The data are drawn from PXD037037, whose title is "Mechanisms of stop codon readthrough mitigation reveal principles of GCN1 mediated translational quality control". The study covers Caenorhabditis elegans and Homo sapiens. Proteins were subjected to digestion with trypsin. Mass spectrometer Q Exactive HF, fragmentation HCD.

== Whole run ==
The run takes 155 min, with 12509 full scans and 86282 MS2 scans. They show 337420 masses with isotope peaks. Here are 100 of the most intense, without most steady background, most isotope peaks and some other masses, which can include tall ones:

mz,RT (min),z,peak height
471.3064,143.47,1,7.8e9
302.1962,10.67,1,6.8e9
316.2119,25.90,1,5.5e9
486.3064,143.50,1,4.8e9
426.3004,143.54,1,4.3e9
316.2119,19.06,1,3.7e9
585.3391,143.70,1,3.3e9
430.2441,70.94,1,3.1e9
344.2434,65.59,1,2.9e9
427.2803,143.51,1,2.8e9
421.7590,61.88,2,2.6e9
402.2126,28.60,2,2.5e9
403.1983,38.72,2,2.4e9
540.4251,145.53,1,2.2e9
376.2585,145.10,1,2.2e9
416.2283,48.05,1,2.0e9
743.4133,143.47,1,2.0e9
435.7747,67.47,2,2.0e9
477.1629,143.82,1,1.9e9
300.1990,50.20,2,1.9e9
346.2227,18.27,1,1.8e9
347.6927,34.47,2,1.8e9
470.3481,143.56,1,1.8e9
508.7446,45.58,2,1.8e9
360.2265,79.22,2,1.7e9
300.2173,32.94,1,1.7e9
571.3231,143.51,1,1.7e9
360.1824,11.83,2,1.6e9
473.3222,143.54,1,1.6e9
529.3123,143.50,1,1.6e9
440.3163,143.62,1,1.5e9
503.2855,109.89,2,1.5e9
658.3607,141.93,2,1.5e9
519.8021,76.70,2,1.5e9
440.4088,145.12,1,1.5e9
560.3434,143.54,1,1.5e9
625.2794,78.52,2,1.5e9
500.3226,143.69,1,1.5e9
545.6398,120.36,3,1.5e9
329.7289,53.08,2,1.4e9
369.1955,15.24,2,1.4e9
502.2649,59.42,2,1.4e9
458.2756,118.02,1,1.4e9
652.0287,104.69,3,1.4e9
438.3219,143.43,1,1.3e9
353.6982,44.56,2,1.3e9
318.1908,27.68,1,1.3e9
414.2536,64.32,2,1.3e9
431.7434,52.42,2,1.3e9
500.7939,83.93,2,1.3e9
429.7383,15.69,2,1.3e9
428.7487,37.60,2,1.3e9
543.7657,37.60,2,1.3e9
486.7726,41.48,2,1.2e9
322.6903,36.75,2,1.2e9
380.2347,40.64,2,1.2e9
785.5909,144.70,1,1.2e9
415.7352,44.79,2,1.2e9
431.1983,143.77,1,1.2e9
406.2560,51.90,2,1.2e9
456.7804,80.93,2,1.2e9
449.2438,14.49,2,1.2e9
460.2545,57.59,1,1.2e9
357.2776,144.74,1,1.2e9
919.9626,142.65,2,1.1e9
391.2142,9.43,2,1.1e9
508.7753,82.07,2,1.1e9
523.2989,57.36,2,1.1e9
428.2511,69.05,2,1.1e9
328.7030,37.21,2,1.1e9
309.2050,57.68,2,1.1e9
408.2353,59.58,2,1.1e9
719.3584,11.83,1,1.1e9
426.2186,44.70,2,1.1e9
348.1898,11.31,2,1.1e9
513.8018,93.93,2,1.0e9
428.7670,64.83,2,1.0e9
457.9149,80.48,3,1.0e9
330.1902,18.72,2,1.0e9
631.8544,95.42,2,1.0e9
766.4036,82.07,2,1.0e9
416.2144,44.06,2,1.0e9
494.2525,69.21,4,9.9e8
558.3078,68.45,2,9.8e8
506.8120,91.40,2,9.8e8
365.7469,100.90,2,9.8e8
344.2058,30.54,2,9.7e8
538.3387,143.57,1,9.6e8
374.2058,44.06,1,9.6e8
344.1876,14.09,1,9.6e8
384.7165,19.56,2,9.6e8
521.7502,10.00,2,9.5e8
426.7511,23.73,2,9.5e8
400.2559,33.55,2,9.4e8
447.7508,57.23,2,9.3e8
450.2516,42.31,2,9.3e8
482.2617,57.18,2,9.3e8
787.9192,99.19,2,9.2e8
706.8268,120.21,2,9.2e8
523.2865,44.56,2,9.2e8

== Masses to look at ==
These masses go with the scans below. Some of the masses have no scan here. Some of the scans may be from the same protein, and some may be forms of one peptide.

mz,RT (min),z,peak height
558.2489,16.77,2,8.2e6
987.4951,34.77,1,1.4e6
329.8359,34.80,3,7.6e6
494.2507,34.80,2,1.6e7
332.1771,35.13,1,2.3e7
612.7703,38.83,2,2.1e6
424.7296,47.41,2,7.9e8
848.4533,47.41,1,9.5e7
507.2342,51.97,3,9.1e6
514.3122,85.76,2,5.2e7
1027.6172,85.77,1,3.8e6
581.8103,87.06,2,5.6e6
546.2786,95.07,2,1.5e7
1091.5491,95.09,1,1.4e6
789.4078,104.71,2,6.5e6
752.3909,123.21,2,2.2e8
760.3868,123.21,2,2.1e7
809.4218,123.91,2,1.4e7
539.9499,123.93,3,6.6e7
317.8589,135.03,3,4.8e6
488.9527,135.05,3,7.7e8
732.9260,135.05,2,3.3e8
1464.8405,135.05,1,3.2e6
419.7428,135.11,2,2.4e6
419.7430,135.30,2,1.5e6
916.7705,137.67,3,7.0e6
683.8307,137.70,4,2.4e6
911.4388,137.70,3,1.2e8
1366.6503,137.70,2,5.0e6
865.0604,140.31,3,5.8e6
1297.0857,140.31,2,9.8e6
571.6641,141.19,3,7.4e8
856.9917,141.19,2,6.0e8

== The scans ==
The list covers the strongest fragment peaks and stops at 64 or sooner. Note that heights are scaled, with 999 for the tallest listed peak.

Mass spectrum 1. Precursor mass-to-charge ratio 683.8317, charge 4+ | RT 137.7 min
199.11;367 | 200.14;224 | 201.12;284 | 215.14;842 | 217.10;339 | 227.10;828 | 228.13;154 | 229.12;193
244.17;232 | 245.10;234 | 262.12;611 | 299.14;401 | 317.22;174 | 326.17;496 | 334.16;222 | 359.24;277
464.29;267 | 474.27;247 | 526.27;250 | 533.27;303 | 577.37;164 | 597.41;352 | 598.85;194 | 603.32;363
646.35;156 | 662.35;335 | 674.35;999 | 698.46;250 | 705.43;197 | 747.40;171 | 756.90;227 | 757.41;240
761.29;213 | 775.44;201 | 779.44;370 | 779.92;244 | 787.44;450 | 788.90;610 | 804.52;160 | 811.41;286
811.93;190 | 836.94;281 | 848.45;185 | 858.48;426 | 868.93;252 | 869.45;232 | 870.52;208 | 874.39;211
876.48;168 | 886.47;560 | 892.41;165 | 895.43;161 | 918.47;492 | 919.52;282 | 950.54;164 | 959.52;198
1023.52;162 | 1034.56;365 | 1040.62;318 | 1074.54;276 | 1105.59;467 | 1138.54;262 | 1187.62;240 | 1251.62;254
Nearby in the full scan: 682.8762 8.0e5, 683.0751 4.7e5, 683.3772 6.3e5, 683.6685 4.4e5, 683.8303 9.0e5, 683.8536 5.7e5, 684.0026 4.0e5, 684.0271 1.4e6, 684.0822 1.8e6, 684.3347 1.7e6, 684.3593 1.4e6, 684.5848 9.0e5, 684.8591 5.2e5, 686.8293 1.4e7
ID: QVYDDGTLYTPEVLDM(ox)TTEELRK
How sure: very likely
Competing matches: n/a
Source protein: Large ribosomal subunit protein uL10 (rplp-0, Q93572)
Ions assigned: y6 775.44; y7 876.48; y8 1023.52; y9 1138.54; y10 1251.62; y13^2 788.90; y13^3 526.27; b2 228.13; b8 892.41; y6-18 757.41; y7-18 858.48; y8-64 959.52; y9-64 1074.54; y10-64 1187.62; y13-64^2 756.90; b8-18 874.39; a2 200.14
Likely co-fragmented peptide: TLVDM(ox)RYPSLAIAEDIAR/3 at m/z 684.03, with b2 215.14; y3 359.24; y4 474.27; y5 603.32; y6 674.35; y7 787.44

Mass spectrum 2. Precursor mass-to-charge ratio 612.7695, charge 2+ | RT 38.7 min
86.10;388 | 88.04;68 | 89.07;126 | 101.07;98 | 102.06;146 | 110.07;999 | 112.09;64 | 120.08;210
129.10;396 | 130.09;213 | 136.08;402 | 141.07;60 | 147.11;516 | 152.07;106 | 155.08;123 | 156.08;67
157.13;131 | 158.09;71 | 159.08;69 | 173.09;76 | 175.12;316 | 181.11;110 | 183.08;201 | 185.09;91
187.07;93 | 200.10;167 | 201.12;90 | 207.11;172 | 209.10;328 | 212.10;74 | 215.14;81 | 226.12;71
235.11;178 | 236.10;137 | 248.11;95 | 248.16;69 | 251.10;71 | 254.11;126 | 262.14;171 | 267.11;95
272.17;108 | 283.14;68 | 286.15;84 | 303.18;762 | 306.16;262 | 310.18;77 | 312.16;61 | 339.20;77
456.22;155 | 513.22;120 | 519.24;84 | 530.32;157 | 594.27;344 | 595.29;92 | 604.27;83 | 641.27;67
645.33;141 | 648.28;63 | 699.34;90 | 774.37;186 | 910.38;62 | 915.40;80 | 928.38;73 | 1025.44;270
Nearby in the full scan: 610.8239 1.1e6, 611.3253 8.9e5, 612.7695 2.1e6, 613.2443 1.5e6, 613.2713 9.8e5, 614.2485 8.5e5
ID: AQPGTEYGDMR
How sure: near certain
Competing matches: n/a
Source protein: InTestinal NeureXin-like (itx-1, A0A078BS63)
Ions assigned: y1 175.12; y2 306.16; y5 641.27; y8 928.38; y9 1025.44; y9^2 513.22; b2 200.10; y1-17 158.09; y8-18 910.38; b2-17 183.08; imm D 88.04; imm Q 101.07; imm E 102.06; imm R-17 112.09; imm Y 136.08

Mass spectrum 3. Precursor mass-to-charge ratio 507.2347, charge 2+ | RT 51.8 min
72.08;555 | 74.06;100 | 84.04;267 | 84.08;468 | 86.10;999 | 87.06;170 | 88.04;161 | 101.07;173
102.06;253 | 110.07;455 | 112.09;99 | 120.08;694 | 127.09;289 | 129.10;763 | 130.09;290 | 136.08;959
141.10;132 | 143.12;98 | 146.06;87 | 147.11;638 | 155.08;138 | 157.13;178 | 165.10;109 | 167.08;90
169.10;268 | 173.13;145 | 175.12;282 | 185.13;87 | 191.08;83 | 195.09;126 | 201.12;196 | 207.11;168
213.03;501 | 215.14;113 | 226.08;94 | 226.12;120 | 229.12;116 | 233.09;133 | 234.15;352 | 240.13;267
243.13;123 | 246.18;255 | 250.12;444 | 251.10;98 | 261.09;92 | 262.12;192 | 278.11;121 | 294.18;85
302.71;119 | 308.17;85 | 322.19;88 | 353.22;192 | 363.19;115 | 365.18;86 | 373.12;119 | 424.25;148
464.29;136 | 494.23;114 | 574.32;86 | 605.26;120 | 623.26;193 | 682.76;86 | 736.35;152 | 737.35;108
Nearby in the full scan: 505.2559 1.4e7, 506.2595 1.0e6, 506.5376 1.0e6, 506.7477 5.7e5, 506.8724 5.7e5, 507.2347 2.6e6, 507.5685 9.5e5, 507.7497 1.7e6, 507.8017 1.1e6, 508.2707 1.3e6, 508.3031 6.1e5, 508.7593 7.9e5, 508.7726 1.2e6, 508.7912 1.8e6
ID: NYLEMESK
How sure: near certain
Competing matches: n/a
Source protein: Probable arginine kinase F46H5.3 (F46H5.3, Q10454)
Ions assigned: y1 147.11; y2 234.15; y3 363.19; y4 494.23; y5 623.26; y6 736.35; b2 278.11; y1-18 129.10; y1-17 130.09; y5-18 605.26; b2-17 261.09; a1 87.06; a2 250.12; imm E-18 84.04; imm K-17 84.08; imm L/I 86.10; imm E 102.06; imm Y 136.08

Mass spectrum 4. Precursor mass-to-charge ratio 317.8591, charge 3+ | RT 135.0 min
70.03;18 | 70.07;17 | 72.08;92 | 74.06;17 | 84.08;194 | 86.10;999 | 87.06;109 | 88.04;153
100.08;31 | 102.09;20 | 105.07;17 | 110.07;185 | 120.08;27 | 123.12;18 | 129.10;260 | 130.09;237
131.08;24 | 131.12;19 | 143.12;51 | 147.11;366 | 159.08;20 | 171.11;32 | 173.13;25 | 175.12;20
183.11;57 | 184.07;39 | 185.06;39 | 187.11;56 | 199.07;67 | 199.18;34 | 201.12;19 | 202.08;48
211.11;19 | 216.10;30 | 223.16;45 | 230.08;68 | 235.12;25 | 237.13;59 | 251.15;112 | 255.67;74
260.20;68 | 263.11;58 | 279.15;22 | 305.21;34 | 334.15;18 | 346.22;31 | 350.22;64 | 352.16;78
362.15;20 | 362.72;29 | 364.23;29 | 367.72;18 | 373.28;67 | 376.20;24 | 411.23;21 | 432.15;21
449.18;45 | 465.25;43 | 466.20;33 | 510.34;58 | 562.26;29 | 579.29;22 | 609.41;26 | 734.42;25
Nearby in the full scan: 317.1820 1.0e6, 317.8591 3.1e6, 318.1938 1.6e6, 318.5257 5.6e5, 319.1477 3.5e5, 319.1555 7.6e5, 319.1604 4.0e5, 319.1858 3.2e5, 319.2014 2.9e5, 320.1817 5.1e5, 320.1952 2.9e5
ID: LNDVHLIK
How sure: near certain
Competing matches: n/a
Source protein: Large ribosomal subunit protein uL10 (rplp-0, Q93572)
Ions assigned: y1 147.11; y1^2 74.06; y2 260.20; y3 373.28; y4 510.34; y4^2 255.67; y5 609.41; y5^2 305.21; y6^2 362.72; b5 579.29; y1-18 129.10; y1-17 130.09; y7-17^2 411.23; b2-17 211.11; b5-17 562.26; int ND-28 202.08; int HL-28 223.16; int ND 230.08; int VH 237.13; int HL 251.15; int VHL 350.22; int DVH 352.16; int HLI 364.23; int DVHL 465.25; imm V 72.08; imm K-17 84.08; imm L/I 86.10; imm N 87.06; imm D 88.04; imm H 110.07

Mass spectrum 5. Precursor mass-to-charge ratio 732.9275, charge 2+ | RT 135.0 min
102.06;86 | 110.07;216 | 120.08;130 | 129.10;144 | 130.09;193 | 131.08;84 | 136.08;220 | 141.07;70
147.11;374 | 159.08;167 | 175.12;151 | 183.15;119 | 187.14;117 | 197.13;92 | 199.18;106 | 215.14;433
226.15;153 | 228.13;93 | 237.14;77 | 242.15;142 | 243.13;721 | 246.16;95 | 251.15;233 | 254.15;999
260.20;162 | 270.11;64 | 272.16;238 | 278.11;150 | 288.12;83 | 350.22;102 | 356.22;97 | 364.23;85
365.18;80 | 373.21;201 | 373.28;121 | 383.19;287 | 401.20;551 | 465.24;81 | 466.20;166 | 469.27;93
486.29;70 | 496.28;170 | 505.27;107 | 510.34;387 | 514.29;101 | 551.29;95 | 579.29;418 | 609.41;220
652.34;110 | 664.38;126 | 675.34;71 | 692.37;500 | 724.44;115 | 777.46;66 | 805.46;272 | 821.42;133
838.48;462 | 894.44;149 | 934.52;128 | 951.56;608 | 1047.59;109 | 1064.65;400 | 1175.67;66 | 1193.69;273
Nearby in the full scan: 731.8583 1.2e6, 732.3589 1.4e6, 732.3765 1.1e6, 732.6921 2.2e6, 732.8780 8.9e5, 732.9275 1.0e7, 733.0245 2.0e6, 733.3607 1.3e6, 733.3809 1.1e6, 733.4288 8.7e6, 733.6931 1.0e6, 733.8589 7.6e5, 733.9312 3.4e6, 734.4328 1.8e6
Relative to scan 4, this peptide measures about 513.28 Da heavier. The two peak together, so the shorter may have broken off the longer in the ion source. Recurring here: that scan's y1, y2, y3, y4 and y5.
ID: GTIEILNDVHLIK
How sure: near certain
Competing matches: n/a
Source protein: Large ribosomal subunit protein uL10 (rplp-0, Q93572)
Ions assigned: y1 147.11; y2 260.20; y3 373.28; y4 510.34; y5 609.41; y6 724.44; y7 838.48; y8 951.56; y9 1064.65; y10 1193.69; b2 159.08; b3 272.16; b4 401.20; b5 514.29; y1-18 129.10; y1-17 130.09; y10-18 1175.67; b2-18 141.07; b3-18 254.15; b4-18 383.19; b5-18 496.28; a2 131.08; a4 373.21; a5 486.29; int TI-28 187.14; int TI-18 197.13; int TI 215.14; int LN 228.13; int VH 237.14; int IE 243.13; int HL 251.15; int VHL 350.22; int IEI 356.22; int HLI 364.23; int DVHL 465.24; imm E 102.06; imm H 110.07

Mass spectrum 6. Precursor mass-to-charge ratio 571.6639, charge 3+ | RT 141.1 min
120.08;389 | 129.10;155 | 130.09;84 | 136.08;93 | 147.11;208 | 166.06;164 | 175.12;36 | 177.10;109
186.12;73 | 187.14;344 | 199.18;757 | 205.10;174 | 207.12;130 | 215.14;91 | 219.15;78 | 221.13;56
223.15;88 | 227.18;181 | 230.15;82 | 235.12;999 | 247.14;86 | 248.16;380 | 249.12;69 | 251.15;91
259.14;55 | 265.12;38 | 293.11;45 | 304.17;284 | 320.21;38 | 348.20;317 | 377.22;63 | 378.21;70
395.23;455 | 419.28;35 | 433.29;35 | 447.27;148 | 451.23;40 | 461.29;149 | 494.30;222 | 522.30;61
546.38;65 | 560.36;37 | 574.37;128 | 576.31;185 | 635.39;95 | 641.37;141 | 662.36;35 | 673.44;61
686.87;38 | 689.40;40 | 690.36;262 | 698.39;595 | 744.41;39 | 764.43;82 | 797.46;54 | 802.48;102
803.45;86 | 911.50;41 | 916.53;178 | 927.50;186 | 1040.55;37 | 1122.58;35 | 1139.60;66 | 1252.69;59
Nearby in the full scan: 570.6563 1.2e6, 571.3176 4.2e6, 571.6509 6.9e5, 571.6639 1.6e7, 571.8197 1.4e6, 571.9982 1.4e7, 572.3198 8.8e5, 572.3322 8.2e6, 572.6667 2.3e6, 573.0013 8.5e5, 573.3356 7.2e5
ID: LLPHIVENVGFVFTK
How sure: near certain
Competing matches: n/a
Source protein: Large ribosomal subunit protein uL10 (rplp-0, Q93572)
Ions assigned: y1 147.11; y2 248.16; y3 395.23; y4 494.30; y5 641.37; y6 698.39; y7 797.46; y8 911.50; y10 1139.60; y11 1252.69; b2 227.18; b4 461.29; b5 574.37; b6 673.44; b7 802.48; b8 916.53; y1-18 129.10; y1-17 130.09; y2-18 230.15; y3-18 377.22; y10-17 1122.58; y12-17^2 686.87; a2 199.18; a4 433.29; a5 546.38; int GF-28 177.10; int GF 205.10; int PH-28 207.12; int FV-28 219.15; int FT-28 221.13; int HI-28 223.15; int PH 235.12; int FV 247.14; int FT 249.12; int HI 251.15; int VGF 304.17; int LPH 348.20; int PHIV 447.27; int PHIVE 576.31; int PHIVEN 690.36; imm F 120.08

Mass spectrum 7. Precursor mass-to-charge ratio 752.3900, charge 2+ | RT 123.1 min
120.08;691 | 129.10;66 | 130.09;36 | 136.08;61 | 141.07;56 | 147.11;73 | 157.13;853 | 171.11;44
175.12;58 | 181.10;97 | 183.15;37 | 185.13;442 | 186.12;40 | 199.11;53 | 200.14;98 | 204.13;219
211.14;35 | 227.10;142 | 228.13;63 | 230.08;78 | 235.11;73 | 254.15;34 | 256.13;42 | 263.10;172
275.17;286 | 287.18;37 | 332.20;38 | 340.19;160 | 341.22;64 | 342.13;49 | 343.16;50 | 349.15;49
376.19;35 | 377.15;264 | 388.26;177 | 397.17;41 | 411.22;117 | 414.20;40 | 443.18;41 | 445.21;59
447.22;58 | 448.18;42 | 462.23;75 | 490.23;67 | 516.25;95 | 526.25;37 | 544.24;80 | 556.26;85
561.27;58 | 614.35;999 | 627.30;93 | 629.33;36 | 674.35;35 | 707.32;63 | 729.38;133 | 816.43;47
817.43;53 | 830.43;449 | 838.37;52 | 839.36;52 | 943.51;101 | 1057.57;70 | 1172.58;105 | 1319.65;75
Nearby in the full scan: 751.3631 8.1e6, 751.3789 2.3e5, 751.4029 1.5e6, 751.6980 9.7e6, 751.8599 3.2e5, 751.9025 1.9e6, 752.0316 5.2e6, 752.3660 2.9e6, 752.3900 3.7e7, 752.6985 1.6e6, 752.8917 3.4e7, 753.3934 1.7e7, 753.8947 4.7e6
ID: AIFDNITDPELAGK
How sure: near certain
Competing matches: n/a
Source protein: Probable arginine kinase F46H5.3 (F46H5.3, Q10454)
Ions assigned: y1 147.11; y2 204.13; y3 275.17; y4 388.26; y6 614.35; y7 729.38; y8 830.43; y9 943.51; y11 1172.58; y12 1319.65; b2 185.13; b3 332.20; b4 447.22; b5 561.27; b6 674.35; y1-18 129.10; y1-17 130.09; y2-18 186.12; b5-17 544.24; a2 157.13; int PE-28 199.11; int NI-28 200.14; int PE 227.10; int NI 228.13; int DN 230.08; int FD-28 235.11; int FD 263.10; int PEL 340.19; int DPE 342.13; int DNI 343.16; int IFD 376.19; int FDN 377.15; int PELA 411.22; int TDPE 443.18; int IFDN 490.23; imm F 120.08

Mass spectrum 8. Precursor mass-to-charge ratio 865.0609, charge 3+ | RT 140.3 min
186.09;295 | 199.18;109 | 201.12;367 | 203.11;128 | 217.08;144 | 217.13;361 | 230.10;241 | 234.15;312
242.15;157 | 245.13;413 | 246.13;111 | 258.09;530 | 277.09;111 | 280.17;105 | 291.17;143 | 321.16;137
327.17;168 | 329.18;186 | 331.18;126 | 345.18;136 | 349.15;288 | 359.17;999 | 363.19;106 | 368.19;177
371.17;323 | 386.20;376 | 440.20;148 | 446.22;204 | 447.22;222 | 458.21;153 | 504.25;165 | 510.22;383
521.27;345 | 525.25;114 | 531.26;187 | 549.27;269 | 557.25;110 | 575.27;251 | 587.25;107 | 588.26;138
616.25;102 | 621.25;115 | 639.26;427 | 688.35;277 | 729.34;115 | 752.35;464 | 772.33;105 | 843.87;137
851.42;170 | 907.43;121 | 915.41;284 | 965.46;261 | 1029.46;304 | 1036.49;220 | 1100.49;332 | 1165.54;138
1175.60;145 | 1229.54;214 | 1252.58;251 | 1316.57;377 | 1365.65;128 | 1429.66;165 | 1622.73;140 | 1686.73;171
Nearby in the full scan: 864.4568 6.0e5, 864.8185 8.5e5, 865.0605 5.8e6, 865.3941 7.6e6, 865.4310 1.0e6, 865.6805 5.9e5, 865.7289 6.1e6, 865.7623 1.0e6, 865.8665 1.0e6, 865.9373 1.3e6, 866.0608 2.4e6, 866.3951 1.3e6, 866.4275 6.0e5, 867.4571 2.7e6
ID: SLQGYPFNPC(cam)LSEANYLEM(ox)ESK
How sure: near certain
Competing matches: n/a
Source protein: Probable arginine kinase F46H5.3 (F46H5.3, Q10454)
Ions assigned: y2 234.15; y3 363.19; y4 510.22; y5 639.26; y6 752.35; y7 915.41; y7^2 458.21; y8 1029.46; y9 1100.49; y10 1229.54; y11 1316.57; y12 1429.66; y14 1686.73; y14^2 843.87; b2 201.12; b3 329.18; b4 386.20; b5 549.27; b8 907.43; y3-18 345.18; y4-64 446.22; y5-64 575.27; y5-18 621.25; y6-64 688.35; y7-64 851.42; y8-64 965.46; y9-64 1036.49; y10-64 1165.54; y11-64 1252.58; y12-64 1365.65; y14-64 1622.73; b4-18 368.19; b5-18 531.26; a5 521.27; int QGY 349.15; int PFN 359.17; int PC(cam)L 371.17; int PC(cam)LSE 587.25; int PFNPC(cam) 616.25; int PFNPC(cam)L 729.34

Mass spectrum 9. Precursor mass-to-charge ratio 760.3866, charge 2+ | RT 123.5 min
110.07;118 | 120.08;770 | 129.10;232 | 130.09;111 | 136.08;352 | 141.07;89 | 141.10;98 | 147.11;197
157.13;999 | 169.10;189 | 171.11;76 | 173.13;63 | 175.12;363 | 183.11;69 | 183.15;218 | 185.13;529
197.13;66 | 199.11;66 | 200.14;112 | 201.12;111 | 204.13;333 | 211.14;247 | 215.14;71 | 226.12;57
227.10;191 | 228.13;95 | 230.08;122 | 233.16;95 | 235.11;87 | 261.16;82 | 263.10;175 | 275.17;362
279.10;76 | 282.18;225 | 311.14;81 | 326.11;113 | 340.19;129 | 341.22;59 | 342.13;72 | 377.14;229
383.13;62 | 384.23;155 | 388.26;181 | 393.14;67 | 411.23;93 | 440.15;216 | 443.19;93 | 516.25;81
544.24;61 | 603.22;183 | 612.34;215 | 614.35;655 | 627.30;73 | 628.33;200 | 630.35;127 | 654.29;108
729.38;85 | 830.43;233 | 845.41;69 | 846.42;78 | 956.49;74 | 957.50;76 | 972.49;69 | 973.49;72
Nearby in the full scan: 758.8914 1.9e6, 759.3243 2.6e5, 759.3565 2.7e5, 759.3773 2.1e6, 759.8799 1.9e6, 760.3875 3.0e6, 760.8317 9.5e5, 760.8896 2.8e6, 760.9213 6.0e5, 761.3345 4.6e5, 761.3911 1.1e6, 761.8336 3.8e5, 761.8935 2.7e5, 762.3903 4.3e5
ID: AIFDNITDP(ox)ELAGK
How sure: long shot
Competing matches: n/a
Source protein: Probable arginine kinase F46H5.3 (F46H5.3, Q10454), if the peptide is right
Ions assigned: y1 147.11; y2 204.13; y3 275.17; y4 388.26; y6 630.35; y8 846.42; b2 185.13; y1-18 129.10; y1-17 130.09; y6-18 612.34; b5-17 544.24; a2 157.13; int FDN 377.14; imm F 120.08

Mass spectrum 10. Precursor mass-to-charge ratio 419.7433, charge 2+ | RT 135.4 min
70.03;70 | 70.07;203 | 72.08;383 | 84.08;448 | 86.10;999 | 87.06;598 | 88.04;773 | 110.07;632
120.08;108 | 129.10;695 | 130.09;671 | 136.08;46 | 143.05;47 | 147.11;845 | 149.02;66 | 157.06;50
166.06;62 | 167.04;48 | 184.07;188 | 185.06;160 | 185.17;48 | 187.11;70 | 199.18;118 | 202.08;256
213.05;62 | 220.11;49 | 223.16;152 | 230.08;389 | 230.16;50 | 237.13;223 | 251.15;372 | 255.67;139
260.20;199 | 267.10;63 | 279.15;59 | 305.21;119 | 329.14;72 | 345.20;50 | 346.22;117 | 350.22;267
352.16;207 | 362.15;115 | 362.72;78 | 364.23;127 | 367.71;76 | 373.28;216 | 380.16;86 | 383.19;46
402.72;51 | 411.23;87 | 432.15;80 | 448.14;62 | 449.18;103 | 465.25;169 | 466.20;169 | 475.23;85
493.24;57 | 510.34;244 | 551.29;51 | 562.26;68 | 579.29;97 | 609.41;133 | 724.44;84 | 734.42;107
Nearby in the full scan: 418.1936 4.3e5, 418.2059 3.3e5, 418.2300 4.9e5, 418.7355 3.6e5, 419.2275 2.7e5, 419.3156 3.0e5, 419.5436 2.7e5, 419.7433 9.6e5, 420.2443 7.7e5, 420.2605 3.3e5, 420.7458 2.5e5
Against scan 4, this peptide measures about 113.08 Da lighter. Recurring here: that scan's y1, y2, y3, y4, y4^2, y5, y5^2 and y6^2. Shifted by that mass: scan 4's b5 to 466.20 (b4 here).
ID: NDVHLIK
How sure: near certain
Competing matches: n/a
Source protein: Large ribosomal subunit protein uL10 (rplp-0, Q93572)
Ions assigned: y1 147.11; y2 260.20; y3 373.28; y4 510.34; y4^2 255.67; y5 609.41; y5^2 305.21; y6 724.44; y6^2 362.72; b2 230.08; b3 329.14; b4 466.20; b5 579.29; y1-18 129.10; y1-17 130.09; b2-17 213.05; b4-17 449.18; b5-17 562.26; a1 87.06; a2 202.08; precursor-17^2 411.23; int HL-28 223.16; int VH 237.13; int HL 251.15; int VHL 350.22; int DVH 352.16; int HLI 364.23; int DVHL 465.25; imm V 72.08; imm K-17 84.08; imm L/I 86.10; imm D 88.04; imm H 110.07

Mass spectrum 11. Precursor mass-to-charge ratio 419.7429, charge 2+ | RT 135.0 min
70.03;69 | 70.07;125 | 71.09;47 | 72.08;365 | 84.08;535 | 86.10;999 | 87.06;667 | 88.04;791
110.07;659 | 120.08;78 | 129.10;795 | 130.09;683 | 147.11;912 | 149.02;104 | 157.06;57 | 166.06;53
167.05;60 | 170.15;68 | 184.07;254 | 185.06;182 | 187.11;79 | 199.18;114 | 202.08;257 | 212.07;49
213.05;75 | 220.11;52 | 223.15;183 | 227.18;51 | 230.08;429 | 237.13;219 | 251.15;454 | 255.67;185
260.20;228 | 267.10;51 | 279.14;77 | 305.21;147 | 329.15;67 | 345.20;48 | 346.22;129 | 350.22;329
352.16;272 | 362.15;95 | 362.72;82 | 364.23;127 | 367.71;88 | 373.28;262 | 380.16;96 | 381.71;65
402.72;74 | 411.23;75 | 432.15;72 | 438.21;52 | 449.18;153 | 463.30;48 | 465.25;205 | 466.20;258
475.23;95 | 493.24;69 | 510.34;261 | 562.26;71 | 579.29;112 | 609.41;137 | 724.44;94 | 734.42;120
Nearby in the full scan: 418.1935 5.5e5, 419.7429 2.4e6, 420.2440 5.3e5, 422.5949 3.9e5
The same precursor as scan 10 and at about the same time. The peaks in common include scan 10's y2, y3, y4, y4^2, y5, y5^2, y6 and y6^2.
ID: NDVHLIK
How sure: near certain
Competing matches: n/a
Source protein: Large ribosomal subunit protein uL10 (rplp-0, Q93572)
Ions assigned: y1 147.11; y2 260.20; y3 373.28; y4 510.34; y4^2 255.67; y5 609.41; y5^2 305.21; y6 724.44; y6^2 362.72; b2 230.08; b3 329.15; b4 466.20; b5 579.29; y1-18 129.10; y1-17 130.09; b2-18 212.07; b2-17 213.05; b4-17 449.18; b5-17 562.26; a1 87.06; a2 202.08; a4 438.21; precursor-17^2 411.23; int LI-28 199.18; int HL-28 223.15; int LI 227.18; int VH 237.13; int HL 251.15; int VHL 350.22; int DVH 352.16; int HLI 364.23; int VHLI 463.30; int DVHL 465.25; imm V 72.08; imm K-17 84.08; imm L/I 86.10; imm D 88.04; imm H 110.07

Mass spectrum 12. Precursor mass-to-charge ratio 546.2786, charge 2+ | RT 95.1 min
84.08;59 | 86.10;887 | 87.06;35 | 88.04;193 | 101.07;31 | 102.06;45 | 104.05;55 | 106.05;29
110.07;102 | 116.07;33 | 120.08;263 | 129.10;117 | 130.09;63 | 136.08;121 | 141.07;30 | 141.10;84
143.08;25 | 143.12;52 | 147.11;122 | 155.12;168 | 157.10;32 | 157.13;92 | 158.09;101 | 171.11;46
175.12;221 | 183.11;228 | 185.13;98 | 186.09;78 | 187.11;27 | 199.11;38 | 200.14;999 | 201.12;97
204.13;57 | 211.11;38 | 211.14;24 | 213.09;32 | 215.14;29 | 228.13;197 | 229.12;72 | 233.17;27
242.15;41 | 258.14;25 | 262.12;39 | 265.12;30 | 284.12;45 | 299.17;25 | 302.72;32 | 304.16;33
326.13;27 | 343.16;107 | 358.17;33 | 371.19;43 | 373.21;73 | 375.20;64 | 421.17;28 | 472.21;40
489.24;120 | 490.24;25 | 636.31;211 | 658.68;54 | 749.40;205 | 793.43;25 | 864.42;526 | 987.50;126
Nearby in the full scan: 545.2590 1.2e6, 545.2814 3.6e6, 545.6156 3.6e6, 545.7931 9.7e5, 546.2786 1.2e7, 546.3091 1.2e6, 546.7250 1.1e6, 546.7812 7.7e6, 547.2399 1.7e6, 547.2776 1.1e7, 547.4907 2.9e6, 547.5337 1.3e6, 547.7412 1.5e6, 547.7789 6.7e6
ID: NIDLFNAER
How sure: near certain
Competing matches: n/a
Source protein: InTestinal NeureXin-like (itx-1, A0A078BS63)
Ions assigned: y1 175.12; y2 304.16; y3 375.20; y4 489.24; y5 636.31; y6 749.40; y7 864.42; b2 228.13; b3 343.16; y1-17 158.09; y3-17 358.17; y4-17 472.21; b2-17 211.11; b3-17 326.13; a1 87.06; a2 200.14; int NA 186.09; int ID-28 201.12; int ID 229.12; int FN 262.12; imm L/I 86.10; imm D 88.04; imm E 102.06; imm F 120.08

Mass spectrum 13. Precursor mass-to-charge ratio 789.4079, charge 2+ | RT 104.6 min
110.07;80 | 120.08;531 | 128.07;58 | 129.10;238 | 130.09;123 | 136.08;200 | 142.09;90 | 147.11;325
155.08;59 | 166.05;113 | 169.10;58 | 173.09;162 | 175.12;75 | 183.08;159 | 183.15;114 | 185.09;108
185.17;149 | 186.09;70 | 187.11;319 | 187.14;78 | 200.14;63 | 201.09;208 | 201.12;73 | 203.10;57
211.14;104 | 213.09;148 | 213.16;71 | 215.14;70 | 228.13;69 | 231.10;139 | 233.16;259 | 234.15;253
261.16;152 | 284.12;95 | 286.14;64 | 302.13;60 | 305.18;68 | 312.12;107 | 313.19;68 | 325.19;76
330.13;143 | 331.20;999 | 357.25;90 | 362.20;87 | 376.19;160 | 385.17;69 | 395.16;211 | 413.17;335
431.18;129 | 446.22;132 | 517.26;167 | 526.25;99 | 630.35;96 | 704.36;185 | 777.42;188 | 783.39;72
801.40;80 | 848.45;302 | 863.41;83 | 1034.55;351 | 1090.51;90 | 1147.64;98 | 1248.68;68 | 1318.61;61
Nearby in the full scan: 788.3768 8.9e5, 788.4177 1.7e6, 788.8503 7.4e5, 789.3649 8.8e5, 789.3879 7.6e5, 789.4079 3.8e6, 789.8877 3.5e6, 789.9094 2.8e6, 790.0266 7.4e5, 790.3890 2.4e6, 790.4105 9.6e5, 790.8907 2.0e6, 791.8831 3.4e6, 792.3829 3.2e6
ID: EAETIK(cm)AFIADPSK
How sure: likely
Competing matches: n/a
Source protein: Large ribosomal subunit protein uL10 (rplp-0, Q93572), if the peptide is right
Ions assigned: y1 147.11; y2 234.15; y3 331.20; y4 446.22; y5 517.26; y6 630.35; y7 777.42; y8 848.45; y9 1034.55; y10 1147.64; y11 1248.68; b2 201.09; b3 330.13; b4 431.18; b7 801.40; y1-18 129.10; y1-17 130.09; y3-18 313.19; b2-18 183.08; b3-18 312.12; b4-18 413.17; b5-18 526.25; b7-18 783.39; a2 173.09; a3 302.13; int PS 185.09; int TI-28 187.14; int ET-28 203.10; int DP 213.09; int TI 215.14; int ET 231.10; int FI-28 233.16; int FI 261.16; int ADP 284.12; imm F 120.08

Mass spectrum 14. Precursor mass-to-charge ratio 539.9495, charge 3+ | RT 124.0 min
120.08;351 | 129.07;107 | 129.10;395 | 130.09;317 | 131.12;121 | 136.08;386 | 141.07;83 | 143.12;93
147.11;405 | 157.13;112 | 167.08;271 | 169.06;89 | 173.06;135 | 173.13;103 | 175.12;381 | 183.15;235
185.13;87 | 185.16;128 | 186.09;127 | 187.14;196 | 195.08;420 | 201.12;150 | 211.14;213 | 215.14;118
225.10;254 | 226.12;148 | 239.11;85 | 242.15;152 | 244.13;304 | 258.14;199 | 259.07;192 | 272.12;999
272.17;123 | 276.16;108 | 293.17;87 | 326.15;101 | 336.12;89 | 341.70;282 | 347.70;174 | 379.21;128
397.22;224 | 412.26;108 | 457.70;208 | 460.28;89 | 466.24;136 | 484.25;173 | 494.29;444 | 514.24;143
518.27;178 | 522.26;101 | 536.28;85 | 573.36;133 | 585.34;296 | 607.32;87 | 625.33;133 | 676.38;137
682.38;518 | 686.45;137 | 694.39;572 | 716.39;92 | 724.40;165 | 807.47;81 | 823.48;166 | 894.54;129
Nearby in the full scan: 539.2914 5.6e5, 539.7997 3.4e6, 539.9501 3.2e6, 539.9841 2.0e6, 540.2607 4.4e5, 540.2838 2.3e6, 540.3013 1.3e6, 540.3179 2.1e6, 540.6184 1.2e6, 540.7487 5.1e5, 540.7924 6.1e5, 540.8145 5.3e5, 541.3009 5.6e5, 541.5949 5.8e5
ID: QM(ox)YDGIAHLIALEK
How sure: near certain
Competing matches: n/a
Source protein: Probable arginine kinase F46H5.3 (F46H5.3, Q10454)
Ions assigned: y1 147.11; y2 276.16; y4 460.28; y5 573.36; y6 686.45; y7^2 412.26; y8 894.54; y1-18 129.10; y1-17 130.09; y2-18 258.14; b2-17 259.07; b8-18^2 457.70; b9-18^2 514.24; imm Y 136.08

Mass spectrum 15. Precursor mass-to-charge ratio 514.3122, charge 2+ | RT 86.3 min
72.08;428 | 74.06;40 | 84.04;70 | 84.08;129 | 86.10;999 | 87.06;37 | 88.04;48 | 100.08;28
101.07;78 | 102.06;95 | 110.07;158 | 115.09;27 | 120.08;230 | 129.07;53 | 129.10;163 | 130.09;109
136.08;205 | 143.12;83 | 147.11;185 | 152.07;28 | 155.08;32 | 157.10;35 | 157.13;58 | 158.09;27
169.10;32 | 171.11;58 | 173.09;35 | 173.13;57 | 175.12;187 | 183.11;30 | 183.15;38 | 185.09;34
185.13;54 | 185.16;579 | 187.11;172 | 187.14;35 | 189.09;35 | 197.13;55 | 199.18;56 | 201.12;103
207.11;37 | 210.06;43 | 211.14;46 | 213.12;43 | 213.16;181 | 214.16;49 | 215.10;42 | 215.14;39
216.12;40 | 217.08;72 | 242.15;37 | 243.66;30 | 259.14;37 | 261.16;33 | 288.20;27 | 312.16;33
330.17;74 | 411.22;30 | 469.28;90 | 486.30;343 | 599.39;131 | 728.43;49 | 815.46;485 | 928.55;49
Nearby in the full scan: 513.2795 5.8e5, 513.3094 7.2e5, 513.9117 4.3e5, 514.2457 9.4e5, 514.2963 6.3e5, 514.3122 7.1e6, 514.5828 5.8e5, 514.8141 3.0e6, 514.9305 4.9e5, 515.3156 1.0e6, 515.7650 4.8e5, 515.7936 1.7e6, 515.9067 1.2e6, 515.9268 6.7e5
ID: VLSEIPITR
How sure: near certain
Competing matches: n/a
Source protein: InTestinal NeureXin-like (itx-1, A0A078BS63)
Ions assigned: y1 175.12; y4 486.30; y4^2 243.66; y5 599.39; y6 728.43; y7 815.46; y8 928.55; b2 213.16; y1-17 158.09; y2-17 259.14; y4-17 469.28; b4-18 411.22; a2 185.16; int LS-28 173.13; int LS-18 183.11; int IP-28 183.15; int IT-28 187.14; int SE-28 189.09; int IT-18 197.13; int LS 201.12; int IP 211.14; int IT 215.14; int SE 217.08; int LSE-18 312.16; int LSE 330.17; imm V 72.08; imm T 74.06; imm E-18 84.04; imm L/I 86.10; imm E 102.06

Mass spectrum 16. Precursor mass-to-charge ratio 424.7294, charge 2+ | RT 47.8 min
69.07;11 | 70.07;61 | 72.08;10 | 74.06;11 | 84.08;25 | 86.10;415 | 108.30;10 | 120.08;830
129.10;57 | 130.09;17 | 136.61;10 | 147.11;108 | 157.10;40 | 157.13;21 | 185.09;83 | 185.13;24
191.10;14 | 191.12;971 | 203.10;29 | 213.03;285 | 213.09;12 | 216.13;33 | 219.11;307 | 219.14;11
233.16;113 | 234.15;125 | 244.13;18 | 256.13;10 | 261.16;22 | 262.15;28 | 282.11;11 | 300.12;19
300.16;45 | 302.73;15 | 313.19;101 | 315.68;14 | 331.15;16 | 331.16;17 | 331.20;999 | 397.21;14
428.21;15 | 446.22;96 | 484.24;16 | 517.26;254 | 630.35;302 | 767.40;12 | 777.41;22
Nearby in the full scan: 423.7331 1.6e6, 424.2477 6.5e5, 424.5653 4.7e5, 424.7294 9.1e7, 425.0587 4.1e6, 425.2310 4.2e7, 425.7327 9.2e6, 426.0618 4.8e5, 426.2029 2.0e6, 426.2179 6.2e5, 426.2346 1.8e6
ID: AFIADPSK
How sure: near certain
Competing matches: n/a
Source protein: Large ribosomal subunit protein uL10 (rplp-0, Q93572)
Ions assigned: y1 147.11; y2 234.15; y3 331.20; y4 446.22; y5 517.26; y6 630.35; y6^2 315.68; y7 777.41; b2 219.11; y1-18 129.10; y1-17 130.09; y2-18 216.13; y3-18 313.19; y4-18 428.21; a2 191.12; int PS-28 157.10; int IA-28 157.13; int PS 185.09; int IA 185.13; int DP 213.09; int FI-28 233.16; int FI 261.16; int DPS-18 282.11; int DPS 300.12; int IAD 300.16; int IADP 397.21; imm P 70.07; imm K-17 84.08; imm L/I 86.10; imm F 120.08

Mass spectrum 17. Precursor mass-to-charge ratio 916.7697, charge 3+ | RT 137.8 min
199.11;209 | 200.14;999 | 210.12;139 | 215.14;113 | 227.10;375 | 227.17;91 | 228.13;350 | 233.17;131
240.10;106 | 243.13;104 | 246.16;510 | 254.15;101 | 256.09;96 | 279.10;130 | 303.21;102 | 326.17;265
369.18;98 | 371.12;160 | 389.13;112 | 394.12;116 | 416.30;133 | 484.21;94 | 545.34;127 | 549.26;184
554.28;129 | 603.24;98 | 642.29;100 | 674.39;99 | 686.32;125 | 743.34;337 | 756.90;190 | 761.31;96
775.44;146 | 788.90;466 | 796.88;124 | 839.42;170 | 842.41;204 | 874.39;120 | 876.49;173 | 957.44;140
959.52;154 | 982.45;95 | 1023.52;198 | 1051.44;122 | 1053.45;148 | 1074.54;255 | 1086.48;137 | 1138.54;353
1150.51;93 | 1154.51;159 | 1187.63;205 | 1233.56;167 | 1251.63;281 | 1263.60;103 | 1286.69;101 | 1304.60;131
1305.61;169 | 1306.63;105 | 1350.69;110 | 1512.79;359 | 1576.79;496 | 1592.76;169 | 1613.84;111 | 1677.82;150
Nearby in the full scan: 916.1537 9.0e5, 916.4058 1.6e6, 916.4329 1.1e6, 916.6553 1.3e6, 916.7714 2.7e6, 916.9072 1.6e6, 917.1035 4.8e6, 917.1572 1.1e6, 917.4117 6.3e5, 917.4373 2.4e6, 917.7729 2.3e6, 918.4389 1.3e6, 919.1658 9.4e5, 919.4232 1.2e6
ID: not identified

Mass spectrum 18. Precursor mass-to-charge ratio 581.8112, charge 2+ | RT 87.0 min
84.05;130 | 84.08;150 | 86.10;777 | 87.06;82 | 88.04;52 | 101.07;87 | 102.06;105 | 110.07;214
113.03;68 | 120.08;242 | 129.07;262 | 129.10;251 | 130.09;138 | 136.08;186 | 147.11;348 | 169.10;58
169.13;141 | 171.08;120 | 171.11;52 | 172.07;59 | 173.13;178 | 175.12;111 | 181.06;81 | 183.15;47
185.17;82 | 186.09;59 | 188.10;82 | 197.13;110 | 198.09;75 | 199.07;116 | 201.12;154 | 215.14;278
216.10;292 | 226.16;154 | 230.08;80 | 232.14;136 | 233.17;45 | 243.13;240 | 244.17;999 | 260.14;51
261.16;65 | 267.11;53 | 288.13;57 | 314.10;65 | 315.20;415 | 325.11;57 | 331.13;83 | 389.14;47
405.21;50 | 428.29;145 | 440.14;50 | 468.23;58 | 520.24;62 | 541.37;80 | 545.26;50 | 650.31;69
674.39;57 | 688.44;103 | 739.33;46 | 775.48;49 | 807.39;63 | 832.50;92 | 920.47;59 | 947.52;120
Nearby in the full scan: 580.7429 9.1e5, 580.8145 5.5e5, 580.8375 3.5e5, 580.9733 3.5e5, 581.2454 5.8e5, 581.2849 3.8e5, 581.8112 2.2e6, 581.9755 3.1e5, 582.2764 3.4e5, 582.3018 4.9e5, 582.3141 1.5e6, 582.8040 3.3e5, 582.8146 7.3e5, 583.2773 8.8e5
ID: TNDGSFILAPK
How sure: near certain
Competing matches: n/a
Source protein: InTestinal NeureXin-like (itx-1, A0A078BS63)
Ions assigned: y1 147.11; y2 244.17; y3 315.20; y4 428.29; y5 541.37; y6 688.44; y7 775.48; y8 832.50; y9 947.52; b2 216.10; b3 331.13; y1-18 129.10; y1-17 130.09; y2-18 226.16; b2-18 198.09; b2-17 199.07; b3-17 314.10; a2 188.10; int AP 169.10; int ND 230.08; int FI-28 233.17; int FI 261.16; int GSFI 405.21; imm K-17 84.08; imm L/I 86.10; imm N 87.06; imm D 88.04; imm F 120.08

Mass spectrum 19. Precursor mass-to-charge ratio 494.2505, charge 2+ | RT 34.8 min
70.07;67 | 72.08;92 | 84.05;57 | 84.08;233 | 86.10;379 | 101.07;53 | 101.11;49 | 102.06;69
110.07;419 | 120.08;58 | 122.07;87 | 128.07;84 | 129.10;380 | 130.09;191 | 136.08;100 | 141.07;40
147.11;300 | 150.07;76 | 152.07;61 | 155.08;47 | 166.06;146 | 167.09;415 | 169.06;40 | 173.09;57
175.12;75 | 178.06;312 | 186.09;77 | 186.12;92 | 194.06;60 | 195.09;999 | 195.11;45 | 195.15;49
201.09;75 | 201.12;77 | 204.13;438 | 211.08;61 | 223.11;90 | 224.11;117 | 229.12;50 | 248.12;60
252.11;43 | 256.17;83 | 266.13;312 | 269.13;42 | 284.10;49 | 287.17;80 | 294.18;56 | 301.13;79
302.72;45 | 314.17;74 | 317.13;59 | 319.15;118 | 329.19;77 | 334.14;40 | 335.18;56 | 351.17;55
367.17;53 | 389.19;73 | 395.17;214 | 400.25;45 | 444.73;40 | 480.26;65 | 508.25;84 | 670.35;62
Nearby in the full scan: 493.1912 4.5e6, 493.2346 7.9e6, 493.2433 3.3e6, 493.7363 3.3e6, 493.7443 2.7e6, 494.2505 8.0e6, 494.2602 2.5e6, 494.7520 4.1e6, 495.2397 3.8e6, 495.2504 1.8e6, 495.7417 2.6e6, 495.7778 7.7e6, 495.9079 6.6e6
ID: GHAEILM(diox)GK
How sure: very likely
Competing matches: n/a
Source protein: Large ribosomal subunit protein uL10 (rplp-0, Q93572)
Ions assigned: y1 147.11; y2 204.13; y3 367.17; y4 480.26; b2 195.09; b3 266.13; b4 395.17; b5 508.25; y1-18 129.10; y1-17 130.09; y2-18 186.12; b3-18 248.12; a2 167.09; int AE-28 173.09; int AE 201.09; int AEI 314.17; imm E-18 84.05; imm K-17 84.08; imm L/I 86.10; imm K 101.11; imm E 102.06; imm H 110.07

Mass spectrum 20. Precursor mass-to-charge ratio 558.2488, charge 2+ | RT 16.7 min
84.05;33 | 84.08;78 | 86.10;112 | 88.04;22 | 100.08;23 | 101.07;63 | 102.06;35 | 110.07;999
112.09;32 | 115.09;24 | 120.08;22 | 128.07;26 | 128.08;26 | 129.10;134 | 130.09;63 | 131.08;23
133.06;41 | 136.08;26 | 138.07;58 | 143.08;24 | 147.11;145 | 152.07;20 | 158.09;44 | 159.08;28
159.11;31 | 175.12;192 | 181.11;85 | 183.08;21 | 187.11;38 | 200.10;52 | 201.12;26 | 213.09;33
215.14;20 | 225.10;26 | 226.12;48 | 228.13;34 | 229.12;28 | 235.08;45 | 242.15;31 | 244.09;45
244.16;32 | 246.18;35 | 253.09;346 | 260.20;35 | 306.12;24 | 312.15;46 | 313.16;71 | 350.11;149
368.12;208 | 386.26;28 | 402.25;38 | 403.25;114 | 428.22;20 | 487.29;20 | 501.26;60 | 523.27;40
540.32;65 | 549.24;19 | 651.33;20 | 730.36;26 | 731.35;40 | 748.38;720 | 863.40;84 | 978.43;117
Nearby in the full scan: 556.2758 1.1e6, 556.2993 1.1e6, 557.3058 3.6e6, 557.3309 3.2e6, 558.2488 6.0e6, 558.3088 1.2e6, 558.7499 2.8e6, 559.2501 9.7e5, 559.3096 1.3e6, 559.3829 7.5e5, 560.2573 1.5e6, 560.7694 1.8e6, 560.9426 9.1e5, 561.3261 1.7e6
ID: HDDPQFNSR
How sure: near certain
Competing matches: n/a
Source protein: Isocitrate dehydrogenase [NAD] subunit, mitochondrial (idhg-2, Q95YD8)
Ions assigned: y1 175.12; y4 523.27; y5 651.33; y6 748.38; y7 863.40; y8 978.43; b2 253.09; b3 368.12; y1-17 158.09; y6-18 730.36; y6-17 731.35; b2-18 235.08; b3-18 350.11; a2 225.10; precursor-18^2 549.24; int DP 213.09; int PQ 226.12; imm Q-17 84.05; imm D 88.04; imm Q 101.07; imm H 110.07; imm R-17 112.09; imm F 120.08

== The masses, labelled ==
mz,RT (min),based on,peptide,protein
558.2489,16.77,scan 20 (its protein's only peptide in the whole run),HDDPQFNSR,idhg-2 (rests on one peptide)
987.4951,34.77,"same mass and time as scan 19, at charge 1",GHAEILM(diox)GK,rplp-0
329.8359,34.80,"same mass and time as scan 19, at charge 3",GHAEILM(diox)GK,rplp-0
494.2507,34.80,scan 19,GHAEILM(diox)GK,rplp-0
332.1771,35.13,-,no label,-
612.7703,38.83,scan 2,AQPGTEYGDMR,itx-1
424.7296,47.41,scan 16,AFIADPSK,rplp-0
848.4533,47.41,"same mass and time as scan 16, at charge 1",AFIADPSK,rplp-0
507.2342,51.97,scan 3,NYLEMESK,F46H5.3
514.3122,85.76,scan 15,VLSEIPITR,itx-1
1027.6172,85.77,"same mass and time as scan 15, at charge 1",VLSEIPITR,itx-1
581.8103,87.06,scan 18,TNDGSFILAPK,itx-1
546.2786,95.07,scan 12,NIDLFNAER,itx-1
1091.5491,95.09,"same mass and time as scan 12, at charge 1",NIDLFNAER,itx-1
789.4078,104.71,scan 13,EAETIK(cm)AFIADPSK (uncertain),"rplp-0, if the peptide is right"
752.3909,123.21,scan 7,AIFDNITDPELAGK,F46H5.3
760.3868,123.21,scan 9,AIFDNITDP(ox)ELAGK (only a guess),"F46H5.3, if the peptide is right"
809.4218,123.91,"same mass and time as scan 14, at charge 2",QM(ox)YDGIAHLIALEK,F46H5.3
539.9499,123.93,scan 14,QM(ox)YDGIAHLIALEK,F46H5.3
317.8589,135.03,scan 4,LNDVHLIK,rplp-0
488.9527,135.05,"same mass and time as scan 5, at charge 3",GTIEILNDVHLIK,rplp-0
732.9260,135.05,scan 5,GTIEILNDVHLIK,rplp-0
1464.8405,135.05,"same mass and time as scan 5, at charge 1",GTIEILNDVHLIK,rplp-0
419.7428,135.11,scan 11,NDVHLIK,rplp-0
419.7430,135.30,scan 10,NDVHLIK,rplp-0
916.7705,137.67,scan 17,no label,-
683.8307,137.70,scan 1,QVYDDGTLYTPEVLDM(ox)TTEELRK,rplp-0
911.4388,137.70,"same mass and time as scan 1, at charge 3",QVYDDGTLYTPEVLDM(ox)TTEELRK,rplp-0
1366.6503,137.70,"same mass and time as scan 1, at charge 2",QVYDDGTLYTPEVLDM(ox)TTEELRK,rplp-0
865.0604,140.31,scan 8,SLQGYPFNPC(cam)LSEANYLEM(ox)ESK,F46H5.3
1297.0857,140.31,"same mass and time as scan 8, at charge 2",SLQGYPFNPC(cam)LSEANYLEM(ox)ESK,F46H5.3
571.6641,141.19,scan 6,LLPHIVENVGFVFTK,rplp-0
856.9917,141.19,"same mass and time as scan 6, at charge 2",LLPHIVENVGFVFTK,rplp-0

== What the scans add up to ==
- Scans 1, 4, 5, 6, 10, 11, 16 and 19: 7 peptides of Large ribosomal subunit protein uL10 (rplp-0, Q93572). These scans cover residues 49-57, 78-92, 150-162, 191-213 and 267-274 of its 312 residues. Scan 13 may belong here too.
- Scans 2, 12, 15 and 18: 4 peptides of InTestinal NeureXin-like (itx-1, A0A078BS63). These scans cover residues 977-987, 1016-1024, 1063-1073 and 1299-1307 of its 1642 residues.
- Scans 3, 7, 8 and 14: 4 peptides of Probable arginine kinase F46H5.3 (F46H5.3, Q10454). These scans cover residues 170-191, 194-207 and 381-394 of its 396 residues. Scan 9 may belong here too.